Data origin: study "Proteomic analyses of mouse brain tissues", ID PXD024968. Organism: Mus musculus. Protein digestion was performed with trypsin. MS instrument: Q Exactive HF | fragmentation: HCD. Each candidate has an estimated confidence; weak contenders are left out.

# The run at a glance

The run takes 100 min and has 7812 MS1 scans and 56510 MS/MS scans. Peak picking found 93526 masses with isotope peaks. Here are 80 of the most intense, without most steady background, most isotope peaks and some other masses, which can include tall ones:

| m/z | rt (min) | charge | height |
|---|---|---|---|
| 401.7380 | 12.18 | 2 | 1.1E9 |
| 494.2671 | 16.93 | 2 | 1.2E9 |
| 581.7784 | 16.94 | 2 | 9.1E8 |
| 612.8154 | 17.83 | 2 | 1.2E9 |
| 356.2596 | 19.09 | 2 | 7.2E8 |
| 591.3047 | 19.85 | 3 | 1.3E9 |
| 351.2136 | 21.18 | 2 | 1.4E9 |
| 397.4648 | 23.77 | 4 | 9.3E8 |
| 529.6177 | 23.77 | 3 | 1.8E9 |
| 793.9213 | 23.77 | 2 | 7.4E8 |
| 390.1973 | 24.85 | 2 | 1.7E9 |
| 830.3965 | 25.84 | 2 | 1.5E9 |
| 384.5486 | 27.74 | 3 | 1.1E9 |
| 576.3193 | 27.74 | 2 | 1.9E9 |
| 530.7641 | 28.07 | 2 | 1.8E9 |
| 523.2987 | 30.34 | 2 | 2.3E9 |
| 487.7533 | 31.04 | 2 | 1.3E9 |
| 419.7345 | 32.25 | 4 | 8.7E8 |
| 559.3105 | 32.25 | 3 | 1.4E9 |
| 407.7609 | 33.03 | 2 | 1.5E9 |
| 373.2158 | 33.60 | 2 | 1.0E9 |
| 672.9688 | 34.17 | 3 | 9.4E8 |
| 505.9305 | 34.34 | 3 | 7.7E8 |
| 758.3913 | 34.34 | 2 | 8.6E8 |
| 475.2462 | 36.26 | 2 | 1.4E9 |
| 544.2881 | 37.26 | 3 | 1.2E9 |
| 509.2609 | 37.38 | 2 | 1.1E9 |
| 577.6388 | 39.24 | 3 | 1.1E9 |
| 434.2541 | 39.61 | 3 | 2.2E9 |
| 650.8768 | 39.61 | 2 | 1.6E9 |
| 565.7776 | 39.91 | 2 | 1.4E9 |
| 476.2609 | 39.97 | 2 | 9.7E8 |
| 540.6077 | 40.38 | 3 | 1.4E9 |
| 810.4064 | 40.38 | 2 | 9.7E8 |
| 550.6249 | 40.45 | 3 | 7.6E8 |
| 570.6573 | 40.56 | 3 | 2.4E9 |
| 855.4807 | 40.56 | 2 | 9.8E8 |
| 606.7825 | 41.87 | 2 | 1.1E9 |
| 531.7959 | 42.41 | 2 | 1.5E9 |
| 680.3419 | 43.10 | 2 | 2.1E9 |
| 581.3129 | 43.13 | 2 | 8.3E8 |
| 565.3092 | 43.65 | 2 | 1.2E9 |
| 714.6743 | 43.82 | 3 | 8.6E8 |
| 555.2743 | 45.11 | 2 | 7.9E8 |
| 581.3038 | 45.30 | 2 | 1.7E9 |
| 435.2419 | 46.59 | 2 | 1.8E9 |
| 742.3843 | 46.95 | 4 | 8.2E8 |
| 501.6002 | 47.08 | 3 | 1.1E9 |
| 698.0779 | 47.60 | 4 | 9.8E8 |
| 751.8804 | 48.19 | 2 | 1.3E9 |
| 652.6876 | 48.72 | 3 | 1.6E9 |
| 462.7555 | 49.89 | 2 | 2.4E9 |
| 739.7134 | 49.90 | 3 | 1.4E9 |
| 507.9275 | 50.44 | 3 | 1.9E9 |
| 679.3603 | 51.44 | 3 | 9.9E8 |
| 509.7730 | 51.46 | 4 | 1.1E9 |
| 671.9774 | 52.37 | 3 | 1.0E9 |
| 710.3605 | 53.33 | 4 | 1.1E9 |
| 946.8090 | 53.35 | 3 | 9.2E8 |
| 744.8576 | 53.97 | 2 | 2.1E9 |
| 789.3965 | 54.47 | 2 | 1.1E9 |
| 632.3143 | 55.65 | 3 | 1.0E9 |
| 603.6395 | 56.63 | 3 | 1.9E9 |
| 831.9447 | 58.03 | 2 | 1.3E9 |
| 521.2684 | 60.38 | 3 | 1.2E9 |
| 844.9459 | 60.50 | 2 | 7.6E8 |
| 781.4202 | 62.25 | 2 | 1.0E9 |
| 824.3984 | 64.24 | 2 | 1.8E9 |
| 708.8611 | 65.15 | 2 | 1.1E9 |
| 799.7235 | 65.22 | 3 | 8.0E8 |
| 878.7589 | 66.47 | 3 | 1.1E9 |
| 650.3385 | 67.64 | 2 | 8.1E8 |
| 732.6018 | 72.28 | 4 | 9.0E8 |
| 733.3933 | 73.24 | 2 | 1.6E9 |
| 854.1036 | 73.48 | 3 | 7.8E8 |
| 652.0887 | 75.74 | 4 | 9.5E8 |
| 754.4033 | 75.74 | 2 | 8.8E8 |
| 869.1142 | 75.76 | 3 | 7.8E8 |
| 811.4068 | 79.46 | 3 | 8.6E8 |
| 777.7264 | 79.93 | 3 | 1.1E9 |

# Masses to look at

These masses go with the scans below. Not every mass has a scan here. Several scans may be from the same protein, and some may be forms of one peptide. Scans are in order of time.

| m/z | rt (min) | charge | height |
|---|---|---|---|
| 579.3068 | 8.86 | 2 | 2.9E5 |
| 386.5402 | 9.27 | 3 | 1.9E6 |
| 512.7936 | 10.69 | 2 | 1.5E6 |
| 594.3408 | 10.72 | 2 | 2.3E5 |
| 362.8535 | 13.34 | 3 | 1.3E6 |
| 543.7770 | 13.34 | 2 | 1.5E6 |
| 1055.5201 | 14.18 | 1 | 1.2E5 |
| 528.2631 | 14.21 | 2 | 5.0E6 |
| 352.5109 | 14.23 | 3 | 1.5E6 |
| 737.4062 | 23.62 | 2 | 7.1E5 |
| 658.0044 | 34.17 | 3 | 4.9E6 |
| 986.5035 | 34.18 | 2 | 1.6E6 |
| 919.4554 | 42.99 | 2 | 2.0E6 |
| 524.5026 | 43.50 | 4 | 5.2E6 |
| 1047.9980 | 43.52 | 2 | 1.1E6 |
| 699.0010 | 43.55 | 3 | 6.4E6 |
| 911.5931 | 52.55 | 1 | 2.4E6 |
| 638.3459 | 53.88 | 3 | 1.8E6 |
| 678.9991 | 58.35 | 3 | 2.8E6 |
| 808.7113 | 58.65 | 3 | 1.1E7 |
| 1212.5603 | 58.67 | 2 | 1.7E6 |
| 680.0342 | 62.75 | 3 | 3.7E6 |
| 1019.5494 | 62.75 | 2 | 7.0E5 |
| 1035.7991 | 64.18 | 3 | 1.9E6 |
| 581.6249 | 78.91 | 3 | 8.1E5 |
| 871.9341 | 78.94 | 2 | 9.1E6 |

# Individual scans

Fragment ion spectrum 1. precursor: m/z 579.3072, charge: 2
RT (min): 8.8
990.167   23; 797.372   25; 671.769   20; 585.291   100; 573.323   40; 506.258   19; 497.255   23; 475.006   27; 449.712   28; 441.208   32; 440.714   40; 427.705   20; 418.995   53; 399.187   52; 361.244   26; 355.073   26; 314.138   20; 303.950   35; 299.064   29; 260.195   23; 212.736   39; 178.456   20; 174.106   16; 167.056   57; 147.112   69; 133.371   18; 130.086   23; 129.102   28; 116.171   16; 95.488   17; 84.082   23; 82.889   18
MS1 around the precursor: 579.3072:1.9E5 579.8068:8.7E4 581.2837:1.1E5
Peak assignments:
147.112 → y1 +K
260.195 → y2 +L
361.244 → y3 +T
573.323 → y5 +PD
585.291 → b4
797.372 → b6 +PD
399.187 → b6^2
449.712 → b7^2 +T
506.258 → b8^2 +L
129.102 → y1-18
130.086 → y1-17
440.714 → b7-18^2
497.255 → b8-18^2
84.082 → K-17 immonium
Best hit: YRQHPDTLK (low, 50%) or YRQHPDTIK (low, 50%)

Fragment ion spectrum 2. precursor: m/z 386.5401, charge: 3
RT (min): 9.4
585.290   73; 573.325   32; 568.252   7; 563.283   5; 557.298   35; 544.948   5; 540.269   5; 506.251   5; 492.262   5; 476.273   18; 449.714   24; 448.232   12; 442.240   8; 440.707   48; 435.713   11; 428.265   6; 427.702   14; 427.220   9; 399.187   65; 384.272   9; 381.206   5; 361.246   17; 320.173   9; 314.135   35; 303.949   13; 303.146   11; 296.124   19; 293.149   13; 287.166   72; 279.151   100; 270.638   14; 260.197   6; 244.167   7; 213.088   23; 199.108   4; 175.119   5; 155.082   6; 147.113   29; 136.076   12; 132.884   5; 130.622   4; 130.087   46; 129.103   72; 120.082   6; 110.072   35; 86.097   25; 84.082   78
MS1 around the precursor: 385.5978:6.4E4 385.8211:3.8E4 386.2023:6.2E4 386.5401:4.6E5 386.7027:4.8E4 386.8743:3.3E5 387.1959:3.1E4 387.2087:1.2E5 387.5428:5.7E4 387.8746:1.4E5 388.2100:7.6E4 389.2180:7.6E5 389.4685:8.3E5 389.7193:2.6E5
Peak assignments:
147.113 → y1 +K
260.197 → y2 +L
361.246 → y3 +T
476.273 → y4 +D
573.325 → y5 +P
287.166 → y5^2
320.173 → b2 +YR
448.232 → b3 +Q
585.290 → b4 +H
293.149 → b4^2
399.187 → b6^2 +PD
449.714 → b7^2 +T
506.251 → b8^2 +L
129.103 → y1-18
130.087 → y1-17
303.146 → b2-17
440.707 → b7-18^2
557.298 → a4
213.088 → internal PD
296.124 → internal PDT-18
314.135 → internal PDT
427.220 → internal PDTL
84.082 → K-17 immonium
86.097 → L/I immonium
110.072 → H immonium
136.076 → Y immonium
Best hit: YRQHPDTLK (low, 50%) or YRQHPDTIK (low, 50%)

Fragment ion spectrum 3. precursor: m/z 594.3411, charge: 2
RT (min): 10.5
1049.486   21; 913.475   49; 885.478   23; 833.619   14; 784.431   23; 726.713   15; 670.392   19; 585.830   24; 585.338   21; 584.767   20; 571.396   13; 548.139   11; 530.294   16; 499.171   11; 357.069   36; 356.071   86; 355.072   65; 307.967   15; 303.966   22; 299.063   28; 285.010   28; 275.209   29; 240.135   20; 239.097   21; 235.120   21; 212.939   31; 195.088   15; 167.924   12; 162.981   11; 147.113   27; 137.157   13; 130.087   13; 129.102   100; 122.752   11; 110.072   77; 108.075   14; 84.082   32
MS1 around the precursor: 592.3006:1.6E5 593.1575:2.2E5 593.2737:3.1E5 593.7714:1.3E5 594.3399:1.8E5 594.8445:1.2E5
Peak assignments:
147.113 → y1 +K
275.209 → y2 +K
670.392 → b6
784.431 → b7 +N
913.475 → b8 +E
129.102 → y1-18
130.087 → y1-17
885.478 → a8
585.338 → parent-18^2
585.830 → parent-17^2
84.082 → K-17 immonium
Best hit: RASEILNEKK (fairly high, 90%)

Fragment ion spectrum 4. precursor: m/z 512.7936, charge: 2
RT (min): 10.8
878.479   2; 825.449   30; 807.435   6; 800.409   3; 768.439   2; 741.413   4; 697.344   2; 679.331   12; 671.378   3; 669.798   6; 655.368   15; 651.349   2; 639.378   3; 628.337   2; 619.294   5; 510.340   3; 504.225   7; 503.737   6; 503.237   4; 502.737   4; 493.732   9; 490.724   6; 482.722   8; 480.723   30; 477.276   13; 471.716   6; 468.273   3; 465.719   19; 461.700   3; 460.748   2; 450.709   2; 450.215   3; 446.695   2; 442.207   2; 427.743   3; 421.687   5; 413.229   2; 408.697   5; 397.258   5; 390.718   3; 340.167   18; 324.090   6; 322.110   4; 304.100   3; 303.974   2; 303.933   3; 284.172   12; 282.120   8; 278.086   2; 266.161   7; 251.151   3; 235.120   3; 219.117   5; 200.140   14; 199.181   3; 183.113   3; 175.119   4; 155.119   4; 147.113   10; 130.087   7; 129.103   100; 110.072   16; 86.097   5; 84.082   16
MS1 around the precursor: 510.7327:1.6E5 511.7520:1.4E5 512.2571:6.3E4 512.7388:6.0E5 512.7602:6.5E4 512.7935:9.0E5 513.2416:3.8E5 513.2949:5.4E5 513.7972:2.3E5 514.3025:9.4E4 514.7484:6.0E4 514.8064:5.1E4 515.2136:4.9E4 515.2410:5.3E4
Peak assignments:
147.113 → y1 +K
284.172 → y2 +H
397.258 → y3 +L
510.340 → y4 +I
639.378 → y5 +E
768.439 → y6 +E
825.449 → y7 +G
413.229 → y7^2
477.276 → y8^2 +K
200.140 → b2 +AK
628.337 → b6
741.413 → b7 +L
878.479 → b8 +H
129.103 → y1-18
130.087 → y1-17
266.161 → y2-18
807.435 → y7-18
468.273 → y8-18^2
183.113 → b2-17
84.082 → K-17 immonium
86.097 → L/I immonium
110.072 → H immonium
Best hit: AKGEEILHK (high, 99%)

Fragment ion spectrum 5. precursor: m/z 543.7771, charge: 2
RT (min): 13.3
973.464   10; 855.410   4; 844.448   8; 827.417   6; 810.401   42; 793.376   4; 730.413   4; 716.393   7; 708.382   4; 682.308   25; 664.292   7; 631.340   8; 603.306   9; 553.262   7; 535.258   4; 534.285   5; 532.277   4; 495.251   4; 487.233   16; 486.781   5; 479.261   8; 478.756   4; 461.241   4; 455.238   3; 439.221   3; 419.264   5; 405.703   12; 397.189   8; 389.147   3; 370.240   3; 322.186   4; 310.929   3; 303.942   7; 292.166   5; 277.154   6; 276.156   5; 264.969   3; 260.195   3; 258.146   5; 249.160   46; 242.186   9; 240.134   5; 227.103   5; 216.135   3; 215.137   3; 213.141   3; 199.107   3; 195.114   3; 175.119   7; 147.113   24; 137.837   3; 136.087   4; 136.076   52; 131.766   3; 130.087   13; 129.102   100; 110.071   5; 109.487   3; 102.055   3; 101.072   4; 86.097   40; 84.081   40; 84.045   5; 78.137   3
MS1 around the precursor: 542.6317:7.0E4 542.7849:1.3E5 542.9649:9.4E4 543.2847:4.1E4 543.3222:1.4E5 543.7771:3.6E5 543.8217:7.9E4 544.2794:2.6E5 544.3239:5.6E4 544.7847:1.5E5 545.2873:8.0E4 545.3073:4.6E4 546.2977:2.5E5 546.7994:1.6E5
Peak assignments:
147.113 → y1 +K
276.156 → y2 +E
439.221 → y3 +Y
553.262 → y4 +N
682.308 → y5 +E
810.401 → y6 +K
405.703 → y6^2
973.464 → y7 +Y
487.233 → y7^2
277.154 → b2 +LY
534.285 → b4 +KE
129.102 → y1-18
130.087 → y1-17
258.146 → y2-18
664.292 → y5-18
397.189 → y6-17^2
793.376 → b6-18
249.160 → a2
535.258 → parent-17^2
292.166 → internal YK
84.045 → E-18 immonium
84.081 → K-17 immonium
86.097 → L/I immonium
102.055 → E immonium
136.076 → Y immonium
Best hit: LYKENYEK (high, 99%)
Probably mixed in: LKQLAAEQGK, charge 2, m/z 543.32; its peaks: b2 242.186, y5 532.277, y6 603.306, y7 716.393, y8 844.448

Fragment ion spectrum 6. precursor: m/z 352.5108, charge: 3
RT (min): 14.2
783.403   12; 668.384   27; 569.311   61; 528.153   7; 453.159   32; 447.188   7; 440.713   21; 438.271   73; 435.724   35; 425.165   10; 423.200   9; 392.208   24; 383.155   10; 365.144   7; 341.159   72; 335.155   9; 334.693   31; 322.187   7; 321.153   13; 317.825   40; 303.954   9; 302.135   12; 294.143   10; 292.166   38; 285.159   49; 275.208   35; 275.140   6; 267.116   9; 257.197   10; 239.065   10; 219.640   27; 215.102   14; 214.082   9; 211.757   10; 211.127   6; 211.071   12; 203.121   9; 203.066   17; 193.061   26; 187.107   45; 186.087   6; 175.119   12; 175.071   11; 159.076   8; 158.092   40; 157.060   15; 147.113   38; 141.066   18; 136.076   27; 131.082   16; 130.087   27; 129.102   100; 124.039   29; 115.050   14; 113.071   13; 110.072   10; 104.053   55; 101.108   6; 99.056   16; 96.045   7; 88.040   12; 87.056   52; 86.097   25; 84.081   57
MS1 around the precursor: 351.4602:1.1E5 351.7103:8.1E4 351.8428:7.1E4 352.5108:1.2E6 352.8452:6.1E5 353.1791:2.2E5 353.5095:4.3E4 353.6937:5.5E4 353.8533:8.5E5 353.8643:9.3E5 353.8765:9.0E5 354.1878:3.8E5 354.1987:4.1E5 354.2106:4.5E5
Peak assignments:
147.113 → y1 +K
275.208 → y2 +K
438.271 → y3 +Y
219.640 → y3^2
569.311 → y4 +M
285.159 → y4^2
668.384 → y5 +V
334.693 → y5^2
783.403 → y6 +D
392.208 → y6^2
435.724 → y7^2 +S
186.087 → b2 +NA
129.102 → y1-18
130.087 → y1-17
257.197 → y2-18
211.127 → y3-17^2
87.056 → a1
158.092 → a2
131.082 → internal AS-28
141.066 → internal AS-18
159.076 → internal AS
175.071 → internal SD-28
187.107 → internal DV-28
203.066 → internal SD
215.102 → internal DV
292.166 → internal YK
302.135 → internal SDV
84.081 → K-17 immonium
88.040 → D immonium
101.108 → K immonium
104.053 → M immonium
136.076 → Y immonium
Best hit: NASDVMYKK (high, 99%)

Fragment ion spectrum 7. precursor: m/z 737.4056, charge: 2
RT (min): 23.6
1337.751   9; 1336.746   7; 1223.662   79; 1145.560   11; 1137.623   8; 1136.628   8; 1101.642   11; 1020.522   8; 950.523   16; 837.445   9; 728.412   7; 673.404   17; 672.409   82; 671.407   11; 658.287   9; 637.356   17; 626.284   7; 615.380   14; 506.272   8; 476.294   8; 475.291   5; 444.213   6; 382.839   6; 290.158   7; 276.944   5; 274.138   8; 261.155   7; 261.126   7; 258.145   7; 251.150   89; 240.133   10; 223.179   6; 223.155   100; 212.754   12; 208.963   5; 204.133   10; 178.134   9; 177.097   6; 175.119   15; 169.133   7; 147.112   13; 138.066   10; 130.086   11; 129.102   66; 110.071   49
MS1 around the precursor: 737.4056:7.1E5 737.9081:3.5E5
Peak assignments:
147.112 → y1 +K
204.133 → y2 +G
837.445 → y7
950.523 → y8 +L
1136.628 → y10 +SV
1223.662 → y11 +S
1336.746 → y12 +I
251.150 → b2 +HI
129.102 → y1-18
130.086 → y1-17
506.272 → b5-18
223.155 → a2
240.133 → internal KE-18
258.145 → internal KE
274.138 → internal SSV
110.071 → H immonium
1137.623 → y10 M+1
1337.751 → y12 M+1
Best hit: HISSVLYKENVGK (high, 99%)

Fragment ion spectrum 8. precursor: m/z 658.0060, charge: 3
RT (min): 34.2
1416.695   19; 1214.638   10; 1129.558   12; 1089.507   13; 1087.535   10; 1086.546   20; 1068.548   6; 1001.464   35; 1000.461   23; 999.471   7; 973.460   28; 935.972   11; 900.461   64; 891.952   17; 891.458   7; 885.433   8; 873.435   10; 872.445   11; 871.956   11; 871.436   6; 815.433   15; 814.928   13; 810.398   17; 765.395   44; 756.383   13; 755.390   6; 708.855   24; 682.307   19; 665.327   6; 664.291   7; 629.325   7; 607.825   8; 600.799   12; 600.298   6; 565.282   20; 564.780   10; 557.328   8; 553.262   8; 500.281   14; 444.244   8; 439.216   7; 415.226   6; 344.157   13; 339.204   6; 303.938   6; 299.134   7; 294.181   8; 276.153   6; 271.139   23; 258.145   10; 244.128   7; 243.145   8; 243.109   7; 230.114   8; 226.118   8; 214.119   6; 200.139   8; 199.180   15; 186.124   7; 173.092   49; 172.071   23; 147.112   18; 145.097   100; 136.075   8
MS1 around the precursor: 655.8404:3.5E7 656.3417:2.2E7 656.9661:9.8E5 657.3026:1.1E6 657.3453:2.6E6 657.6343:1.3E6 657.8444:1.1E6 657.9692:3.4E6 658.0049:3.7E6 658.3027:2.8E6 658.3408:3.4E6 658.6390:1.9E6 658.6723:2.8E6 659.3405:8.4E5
Against scan 5, the neutral mass is about 885.46 Da heavier. Shared peaks include scan 5's y1, y2, y3, y4, y5, y6 and y7.
Peak assignments:
147.112 → y1 +K
276.153 → y2 +E
439.216 → y3 +Y
553.262 → y4 +N
682.307 → y5 +E
810.398 → y6 +K
973.460 → y7 +Y
1086.546 → y8 +L
1214.638 → y9 +K
607.825 → y9^2
665.327 → y10^2 +D
1416.695 → y11 +S
708.855 → y11^2
765.395 → y12^2 +L
814.928 → y13^2 +V
871.956 → y14^2 +N
900.461 → y15^2 +G
935.972 → y16^2 +A
173.092 → b2 +TA
230.114 → b3 +G
344.157 → b4 +N
500.281 → b10^2
258.145 → y2-18
664.291 → y5-18
1068.548 → y8-18
756.383 → y12-18^2
891.458 → y15-18^2
891.952 → y15-17^2
145.097 → a2
172.071 → internal GN
186.124 → internal NV-28
214.119 → internal NV
243.109 → internal AGN
244.128 → internal DK
271.139 → internal GNV
444.244 → internal LSDK
136.075 → Y immonium
815.433 → y13^2 M+1
Best hit: TAGNVLSDKLYKENYEK (high, 99%)

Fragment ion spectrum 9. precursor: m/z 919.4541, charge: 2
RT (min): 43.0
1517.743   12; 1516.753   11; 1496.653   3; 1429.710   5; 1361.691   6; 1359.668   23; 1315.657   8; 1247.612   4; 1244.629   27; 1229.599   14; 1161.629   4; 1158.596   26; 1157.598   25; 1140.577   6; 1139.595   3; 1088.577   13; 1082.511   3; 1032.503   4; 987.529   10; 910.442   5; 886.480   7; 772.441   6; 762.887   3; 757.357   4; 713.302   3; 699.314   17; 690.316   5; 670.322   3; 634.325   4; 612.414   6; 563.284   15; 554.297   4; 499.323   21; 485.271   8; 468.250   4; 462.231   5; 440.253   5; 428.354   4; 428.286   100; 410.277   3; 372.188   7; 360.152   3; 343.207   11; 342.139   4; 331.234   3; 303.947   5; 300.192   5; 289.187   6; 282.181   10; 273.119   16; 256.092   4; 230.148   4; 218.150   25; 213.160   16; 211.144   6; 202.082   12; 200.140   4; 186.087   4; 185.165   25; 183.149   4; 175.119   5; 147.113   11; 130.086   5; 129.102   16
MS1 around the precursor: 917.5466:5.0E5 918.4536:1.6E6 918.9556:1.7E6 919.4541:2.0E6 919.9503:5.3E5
Peak assignments:
147.113 → y1 +K
218.150 → y2 +A
289.187 → y3 +A
1229.599 → y11
230.148 → b2 +TK
129.102 → y1-18
130.086 → y1-17
200.140 → y2-18
910.442 → parent-17^2
Best hit: TKYNTPHDMFDVVAAK isolated at M+1 (medium, 70%) or something else (very low, 30%)

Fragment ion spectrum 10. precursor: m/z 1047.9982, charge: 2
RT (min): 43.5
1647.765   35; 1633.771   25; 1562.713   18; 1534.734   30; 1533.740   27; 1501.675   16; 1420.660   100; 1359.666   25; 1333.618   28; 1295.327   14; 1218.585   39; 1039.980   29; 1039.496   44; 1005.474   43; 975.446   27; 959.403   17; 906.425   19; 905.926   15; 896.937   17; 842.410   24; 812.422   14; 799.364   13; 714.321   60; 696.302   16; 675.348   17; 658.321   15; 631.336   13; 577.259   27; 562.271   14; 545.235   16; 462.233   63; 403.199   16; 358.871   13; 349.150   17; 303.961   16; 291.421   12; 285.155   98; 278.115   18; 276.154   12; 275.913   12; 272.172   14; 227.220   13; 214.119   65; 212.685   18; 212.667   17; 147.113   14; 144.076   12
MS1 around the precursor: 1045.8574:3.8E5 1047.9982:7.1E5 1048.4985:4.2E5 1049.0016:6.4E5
Peak assignments:
147.113 → y1 +K
276.154 → y2 +E
462.233 → y3 +W
577.259 → y4 +D
714.321 → y5 +H
842.410 → y6 +K
1005.474 → y7 +Y
1218.585 → y9 +NV
1333.618 → y10 +D
1420.660 → y11 +S
1533.740 → y12 +L
1647.765 → y13 +N
905.926 → y14^2 +Y
214.119 → b2 +VN
285.155 → b3 +A
562.271 → b5 +YN
675.348 → b6 +L
1633.771 → b14
696.302 → y5-18
545.235 → b5-17
658.321 → b6-17
1039.496 → parent-17^2
278.115 → internal YN
349.150 → internal NAY
906.425 → y14^2 M+1
1534.734 → y12 M+1
Best hit: VNAYNLSDNVYKHDWEK (high, 99%)

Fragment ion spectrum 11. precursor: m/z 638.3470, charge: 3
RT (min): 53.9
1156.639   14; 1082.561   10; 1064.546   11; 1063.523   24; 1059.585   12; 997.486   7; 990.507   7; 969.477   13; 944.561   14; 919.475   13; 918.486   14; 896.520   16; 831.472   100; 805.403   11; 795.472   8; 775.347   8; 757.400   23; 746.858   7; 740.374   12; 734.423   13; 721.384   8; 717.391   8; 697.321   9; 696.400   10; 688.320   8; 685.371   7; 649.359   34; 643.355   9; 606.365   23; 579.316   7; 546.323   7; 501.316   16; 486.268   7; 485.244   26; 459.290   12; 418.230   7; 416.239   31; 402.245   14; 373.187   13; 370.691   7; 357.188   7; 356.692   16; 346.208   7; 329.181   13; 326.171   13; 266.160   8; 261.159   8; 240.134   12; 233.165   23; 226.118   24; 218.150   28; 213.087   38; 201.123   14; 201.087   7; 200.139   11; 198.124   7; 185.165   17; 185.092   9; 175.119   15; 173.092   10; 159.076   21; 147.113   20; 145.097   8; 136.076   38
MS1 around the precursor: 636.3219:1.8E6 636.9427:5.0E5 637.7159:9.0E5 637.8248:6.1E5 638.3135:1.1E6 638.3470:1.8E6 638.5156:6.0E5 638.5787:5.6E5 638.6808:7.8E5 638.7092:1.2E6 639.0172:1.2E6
Peak assignments:
147.113 → y1 +K
218.150 → y2 +A
346.208 → y3 +Q
459.290 → y4 +L
606.365 → y5 +F
734.423 → y6 +Q
831.472 → y7 +P
416.239 → y7^2
944.561 → y8 +L
1059.585 → y9 +D
1156.639 → y10 +P
266.160 → b2 +HK
643.355 → b5 +YTL
757.400 → b6 +N
969.477 → b8 +PD
485.244 → b8^2
1082.561 → b9 +L
200.139 → y2-18
201.123 → y2-17
329.181 → y3-17
717.391 → y6-17
740.374 → b6-17
370.691 → b6-17^2
1064.546 → b9-18
185.092 → internal PD-28
198.124 → internal PQ-28
213.087 → internal PD
226.118 → internal PQ
233.165 → internal FL-28
261.159 → internal FL
326.171 → internal PDL
373.187 → internal PQF
486.268 → internal LPQF
685.371 → internal PQFLQA
136.076 → Y immonium
Best hit: HKYTLNPDLPQFLQAK (high, 99%)

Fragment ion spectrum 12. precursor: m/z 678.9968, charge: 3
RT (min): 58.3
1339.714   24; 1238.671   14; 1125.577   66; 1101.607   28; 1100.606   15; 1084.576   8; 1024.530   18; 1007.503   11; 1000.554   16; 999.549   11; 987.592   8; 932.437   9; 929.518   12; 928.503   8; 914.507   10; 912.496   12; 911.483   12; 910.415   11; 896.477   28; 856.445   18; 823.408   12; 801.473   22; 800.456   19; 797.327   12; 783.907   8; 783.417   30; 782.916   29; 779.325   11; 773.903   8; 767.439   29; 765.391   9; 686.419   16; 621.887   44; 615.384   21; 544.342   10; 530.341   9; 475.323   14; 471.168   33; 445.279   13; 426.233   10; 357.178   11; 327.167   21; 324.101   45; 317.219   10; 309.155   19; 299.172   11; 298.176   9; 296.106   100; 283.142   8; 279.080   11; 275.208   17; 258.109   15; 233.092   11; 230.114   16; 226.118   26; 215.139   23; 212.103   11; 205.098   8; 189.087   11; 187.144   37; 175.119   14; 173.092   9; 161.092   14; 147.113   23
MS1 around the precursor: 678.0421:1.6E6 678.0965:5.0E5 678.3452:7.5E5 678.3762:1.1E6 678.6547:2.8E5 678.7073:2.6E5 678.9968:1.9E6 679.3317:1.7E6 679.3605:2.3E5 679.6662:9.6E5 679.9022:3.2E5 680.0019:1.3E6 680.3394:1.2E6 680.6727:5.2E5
Peak assignments:
147.113 → y1 +K
275.208 → y2 +K
475.323 → y4 +SI
767.439 → y6 +YE
896.477 → y7 +E
1024.530 → y8 +Q
1125.577 → y9 +T
1238.671 → y10 +I
1339.714 → y11 +T
782.916 → y13^2 +PQ
856.445 → y14^2 +F
324.101 → b2 +C(cam)Y
471.168 → b3 +F
797.327 → b6 +PQT
910.415 → b7 +I
1007.503 → y8-17
773.903 → y13-18^2
779.325 → b6-18
296.106 → a2
187.144 → internal TI-28
212.103 → internal QT-18
215.139 → internal TI
226.118 → internal PQ
230.114 → internal QT
258.109 → internal QE
309.155 → internal PQT-18
327.167 → internal PQT
783.417 → y13^2 M+1
Best hit: C(cam)YFPQTITQEYESIKK (high, 99%)

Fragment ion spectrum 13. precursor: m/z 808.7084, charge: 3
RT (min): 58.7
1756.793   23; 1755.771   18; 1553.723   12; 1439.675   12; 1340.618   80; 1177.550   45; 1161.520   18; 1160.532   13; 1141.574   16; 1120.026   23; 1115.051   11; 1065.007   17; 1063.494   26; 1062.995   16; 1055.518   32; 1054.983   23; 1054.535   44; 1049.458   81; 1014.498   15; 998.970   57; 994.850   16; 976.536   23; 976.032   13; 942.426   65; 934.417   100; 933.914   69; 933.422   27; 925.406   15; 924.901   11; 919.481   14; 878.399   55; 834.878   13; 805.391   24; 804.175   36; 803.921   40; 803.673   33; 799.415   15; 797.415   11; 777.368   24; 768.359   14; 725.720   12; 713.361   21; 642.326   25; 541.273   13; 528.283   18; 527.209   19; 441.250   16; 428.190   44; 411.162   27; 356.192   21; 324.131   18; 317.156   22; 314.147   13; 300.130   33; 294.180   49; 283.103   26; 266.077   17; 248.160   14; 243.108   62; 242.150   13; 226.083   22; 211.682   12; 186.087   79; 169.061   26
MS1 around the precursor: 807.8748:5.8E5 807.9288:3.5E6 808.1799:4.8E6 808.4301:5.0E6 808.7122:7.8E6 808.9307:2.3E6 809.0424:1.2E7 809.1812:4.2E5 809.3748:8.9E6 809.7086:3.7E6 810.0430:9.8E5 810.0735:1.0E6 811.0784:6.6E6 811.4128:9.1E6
Peak assignments:
294.180 → y2 +FK
441.250 → y3 +F
528.283 → y4 +S
642.326 → y5 +N
805.391 → y6 +Y
934.417 → y7 +E
1049.458 → y8 +D
1177.550 → y9 +K
1340.618 → y10 +Y
1439.675 → y11 +V
1553.723 → y12 +N
777.368 → y12^2
834.878 → y13^2 +D
1755.771 → y14 +S
878.399 → y14^2
942.426 → y15^2 +Q
998.970 → y16^2 +I
1062.995 → y17^2 +Q
1120.026 → y18^2 +N
186.087 → b2 +NA
300.130 → b3 +N
428.190 → b4 +Q
541.273 → b5 +I
1160.532 → y9-17
768.359 → y12-18^2
933.422 → y15-18^2
933.914 → y15-17^2
169.061 → b2-17
283.103 → b3-17
411.162 → b4-17
242.150 → internal QI
243.108 → internal NQ
314.147 → internal ANQ
356.192 → internal NQI
1063.494 → y17^2 M+1
Best hit: NANQIQSDNVYKDEYNSFFK (high, 99%)

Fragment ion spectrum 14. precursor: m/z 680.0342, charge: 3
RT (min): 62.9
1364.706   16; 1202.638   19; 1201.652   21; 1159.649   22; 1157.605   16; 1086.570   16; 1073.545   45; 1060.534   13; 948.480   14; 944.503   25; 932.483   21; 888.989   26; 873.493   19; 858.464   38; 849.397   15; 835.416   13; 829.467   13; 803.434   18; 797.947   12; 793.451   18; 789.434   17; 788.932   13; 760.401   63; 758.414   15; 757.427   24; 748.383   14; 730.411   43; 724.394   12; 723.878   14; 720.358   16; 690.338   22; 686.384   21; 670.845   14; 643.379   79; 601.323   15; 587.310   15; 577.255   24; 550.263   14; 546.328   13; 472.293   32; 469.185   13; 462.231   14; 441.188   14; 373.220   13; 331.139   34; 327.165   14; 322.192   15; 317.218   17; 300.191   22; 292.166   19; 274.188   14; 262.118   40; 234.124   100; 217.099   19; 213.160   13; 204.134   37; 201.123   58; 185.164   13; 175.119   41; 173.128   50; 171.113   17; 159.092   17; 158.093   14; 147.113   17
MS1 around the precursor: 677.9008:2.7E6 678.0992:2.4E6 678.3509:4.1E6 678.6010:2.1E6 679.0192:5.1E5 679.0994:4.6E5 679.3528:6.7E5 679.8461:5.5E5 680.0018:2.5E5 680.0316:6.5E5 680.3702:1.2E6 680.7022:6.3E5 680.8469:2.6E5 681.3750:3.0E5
Peak assignments:
147.113 → y1 +K
204.134 → y2 +G
317.218 → y3 +I
546.328 → y6 +GTA
643.379 → y7 +P
322.192 → y7^2
730.411 → y8 +S
944.503 → y10 +DV
1073.545 → y11 +E
1201.652 → y12 +K
601.323 → y12^2
1364.706 → y13 +Y
788.932 → y15^2 +VL
888.989 → y17^2 +SL
262.118 → b2 +NF
462.231 → b4 +SL
300.191 → y3-17
331.139 → b3-18
234.124 → a2
171.113 → internal IG
173.128 → internal SL-28
185.164 → internal LV-28
201.123 → internal SL
213.160 → internal LV
292.166 → internal YK
327.165 → internal PGTA
789.434 → y15^2 M+1
Best hit: NFSLVLYKEDVSPGTAIGK (high, 99%)

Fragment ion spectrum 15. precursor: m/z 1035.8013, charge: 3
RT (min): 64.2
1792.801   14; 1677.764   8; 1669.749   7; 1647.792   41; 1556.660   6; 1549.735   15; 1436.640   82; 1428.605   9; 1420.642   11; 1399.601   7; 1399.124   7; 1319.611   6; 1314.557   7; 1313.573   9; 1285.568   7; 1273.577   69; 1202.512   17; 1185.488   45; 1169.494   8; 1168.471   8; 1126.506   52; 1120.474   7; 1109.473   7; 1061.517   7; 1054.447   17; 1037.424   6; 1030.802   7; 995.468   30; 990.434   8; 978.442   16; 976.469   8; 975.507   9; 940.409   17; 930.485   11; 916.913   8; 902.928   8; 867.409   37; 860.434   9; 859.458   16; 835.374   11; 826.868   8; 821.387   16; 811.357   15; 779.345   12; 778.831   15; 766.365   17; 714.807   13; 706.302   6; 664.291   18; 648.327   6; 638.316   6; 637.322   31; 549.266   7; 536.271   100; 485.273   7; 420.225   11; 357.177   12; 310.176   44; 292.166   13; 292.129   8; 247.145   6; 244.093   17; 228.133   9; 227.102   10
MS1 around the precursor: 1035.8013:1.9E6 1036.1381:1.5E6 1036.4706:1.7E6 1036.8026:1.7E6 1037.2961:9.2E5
Peak assignments:
310.176 → y2 +YK
536.271 → y4 +PE
637.322 → y5 +T
766.365 → y6 +E
867.409 → y7 +T
995.468 → y8 +Q
1126.506 → y9 +M
1273.577 → y10 +F
1436.640 → y11 +Y
1549.735 → y12 +I
1677.764 → y13 +Q
1792.801 → y14 +D
292.166 → b2 +KY
420.225 → b3 +Q
549.266 → b4 +E
664.291 → b5 +D
811.357 → b6 +F
940.409 → b7 +E
1054.447 → b8 +N
1185.488 → b9 +M
1313.573 → b10 +K
1428.605 → b11 +D
714.807 → b11^2
1556.660 → b12 +Q
778.831 → b12^2
1669.749 → b13 +I
835.374 → b13^2
916.913 → b14^2 +Y
990.434 → b15^2 +F
1285.568 → b20^2
978.442 → y8-17
1109.473 → y9-17
1399.124 → y22-17^2
1037.424 → b8-17
1168.471 → b9-17
706.302 → b11-17^2
826.868 → b13-17^2
227.102 → internal PE
244.093 → internal EN
292.129 → internal YQ
357.177 → internal DQI
485.273 → internal KDQI
Best hit: KYQEDFENMKDQIYFMQTETPEYK (high, 99%)

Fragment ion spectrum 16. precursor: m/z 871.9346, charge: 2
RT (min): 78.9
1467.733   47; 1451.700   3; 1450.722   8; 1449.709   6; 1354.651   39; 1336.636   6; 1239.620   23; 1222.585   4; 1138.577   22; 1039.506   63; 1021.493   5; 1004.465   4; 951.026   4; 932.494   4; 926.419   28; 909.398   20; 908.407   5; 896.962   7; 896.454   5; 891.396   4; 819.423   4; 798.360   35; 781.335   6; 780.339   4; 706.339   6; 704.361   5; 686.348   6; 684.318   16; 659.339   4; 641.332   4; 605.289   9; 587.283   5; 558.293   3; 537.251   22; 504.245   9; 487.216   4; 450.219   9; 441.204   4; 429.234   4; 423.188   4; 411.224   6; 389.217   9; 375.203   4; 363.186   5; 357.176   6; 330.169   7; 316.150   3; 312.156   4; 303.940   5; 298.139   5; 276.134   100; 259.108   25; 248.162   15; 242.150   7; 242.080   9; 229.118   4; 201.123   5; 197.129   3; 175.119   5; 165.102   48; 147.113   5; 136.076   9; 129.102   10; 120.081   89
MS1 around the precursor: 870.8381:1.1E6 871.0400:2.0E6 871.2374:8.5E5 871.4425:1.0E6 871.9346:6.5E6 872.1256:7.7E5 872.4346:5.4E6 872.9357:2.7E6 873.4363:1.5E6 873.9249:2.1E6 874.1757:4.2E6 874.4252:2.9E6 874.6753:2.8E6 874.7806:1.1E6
Peak assignments:
147.113 → y1 +K
248.162 → y2 +T
363.186 → y3 +D
450.219 → y4 +S
537.251 → y5 +S
684.318 → y6 +F
798.360 → y7 +N
926.419 → y8 +Q
1039.506 → y9 +L
1138.577 → y10 +V
1239.620 → y11 +T
1354.651 → y12 +D
1467.733 → y13 +L
276.134 → b2 +FQ
389.217 → b3 +L
504.245 → b4 +D
605.289 → b5 +T
704.361 → b6 +V
129.102 → y1-18
781.335 → y7-17
908.407 → y8-18
909.398 → y8-17
1021.493 → y9-18
1222.585 → y11-17
1336.636 → y12-18
1449.709 → y13-18
259.108 → b2-17
487.216 → b4-17
587.283 → b5-18
686.348 → b6-18
201.123 → internal TV
229.118 → internal LD
242.150 → internal QL
298.139 → internal DTV-18
316.150 → internal DTV
357.176 → internal QLD
429.234 → internal LDTV
120.081 → F immonium
1450.722 → y13-18 M+1
Best hit: FQLDTVLQNFSSDTK (high, 99%)

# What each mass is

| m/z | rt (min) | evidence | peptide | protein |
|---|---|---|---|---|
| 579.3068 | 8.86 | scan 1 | YRQHPDTLK (I or L uncertain) | Neb |
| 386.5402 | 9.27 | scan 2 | YRQHPDTLK (I or L uncertain) | Neb |
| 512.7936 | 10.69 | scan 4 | AKGEEILHK | Neb |
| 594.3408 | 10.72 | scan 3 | RASEILNEKK | Neb |
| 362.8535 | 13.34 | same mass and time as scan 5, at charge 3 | LYKENYEK | Neb |
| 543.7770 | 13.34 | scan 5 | LYKENYEK | Neb |
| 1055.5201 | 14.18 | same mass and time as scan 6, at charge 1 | NASDVMYKK | Neb |
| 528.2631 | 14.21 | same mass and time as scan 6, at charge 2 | NASDVMYKK | Neb |
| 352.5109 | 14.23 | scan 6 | NASDVMYKK | Neb |
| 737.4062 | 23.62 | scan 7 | HISSVLYKENVGK | a variant or close relative of Neb |
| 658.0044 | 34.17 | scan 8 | TAGNVLSDKLYKENYEK | Neb |
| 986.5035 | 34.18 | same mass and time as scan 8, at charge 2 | TAGNVLSDKLYKENYEK | Neb |
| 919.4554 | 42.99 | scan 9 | TKYNTPHDMFDVVAAK isolated at M+1 (uncertain) | Neb, if the peptide is right |
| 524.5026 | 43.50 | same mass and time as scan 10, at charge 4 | VNAYNLSDNVYKHDWEK | Neb |
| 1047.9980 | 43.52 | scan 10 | VNAYNLSDNVYKHDWEK | Neb |
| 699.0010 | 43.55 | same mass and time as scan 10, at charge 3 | VNAYNLSDNVYKHDWEK | Neb |
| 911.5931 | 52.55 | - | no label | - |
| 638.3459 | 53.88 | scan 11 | HKYTLNPDLPQFLQAK | Neb |
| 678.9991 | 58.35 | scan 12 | C(cam)YFPQTITQEYESIKK | Neb |
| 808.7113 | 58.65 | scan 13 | NANQIQSDNVYKDEYNSFFK | Neb |
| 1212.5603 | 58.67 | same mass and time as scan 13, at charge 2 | NANQIQSDNVYKDEYNSFFK | Neb |
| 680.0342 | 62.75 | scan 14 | NFSLVLYKEDVSPGTAIGK | a variant or close relative of Neb |
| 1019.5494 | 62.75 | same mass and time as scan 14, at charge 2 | NFSLVLYKEDVSPGTAIGK | a variant or close relative of Neb |
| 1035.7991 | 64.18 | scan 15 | KYQEDFENMKDQIYFMQTETPEYK | Neb |
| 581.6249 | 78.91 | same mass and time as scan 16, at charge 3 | FQLDTVLQNFSSDTK | Neb |
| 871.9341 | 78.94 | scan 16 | FQLDTVLQNFSSDTK | Neb |

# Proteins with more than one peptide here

- Scans 1, 2, 3, 4, 5, 6, 7, 8, 10, 11, 12, 13, 14, 15 and 16: 14 peptides of Nebulin (Neb, A0A571BF58) or of its close relatives. Scan 9 may belong here too.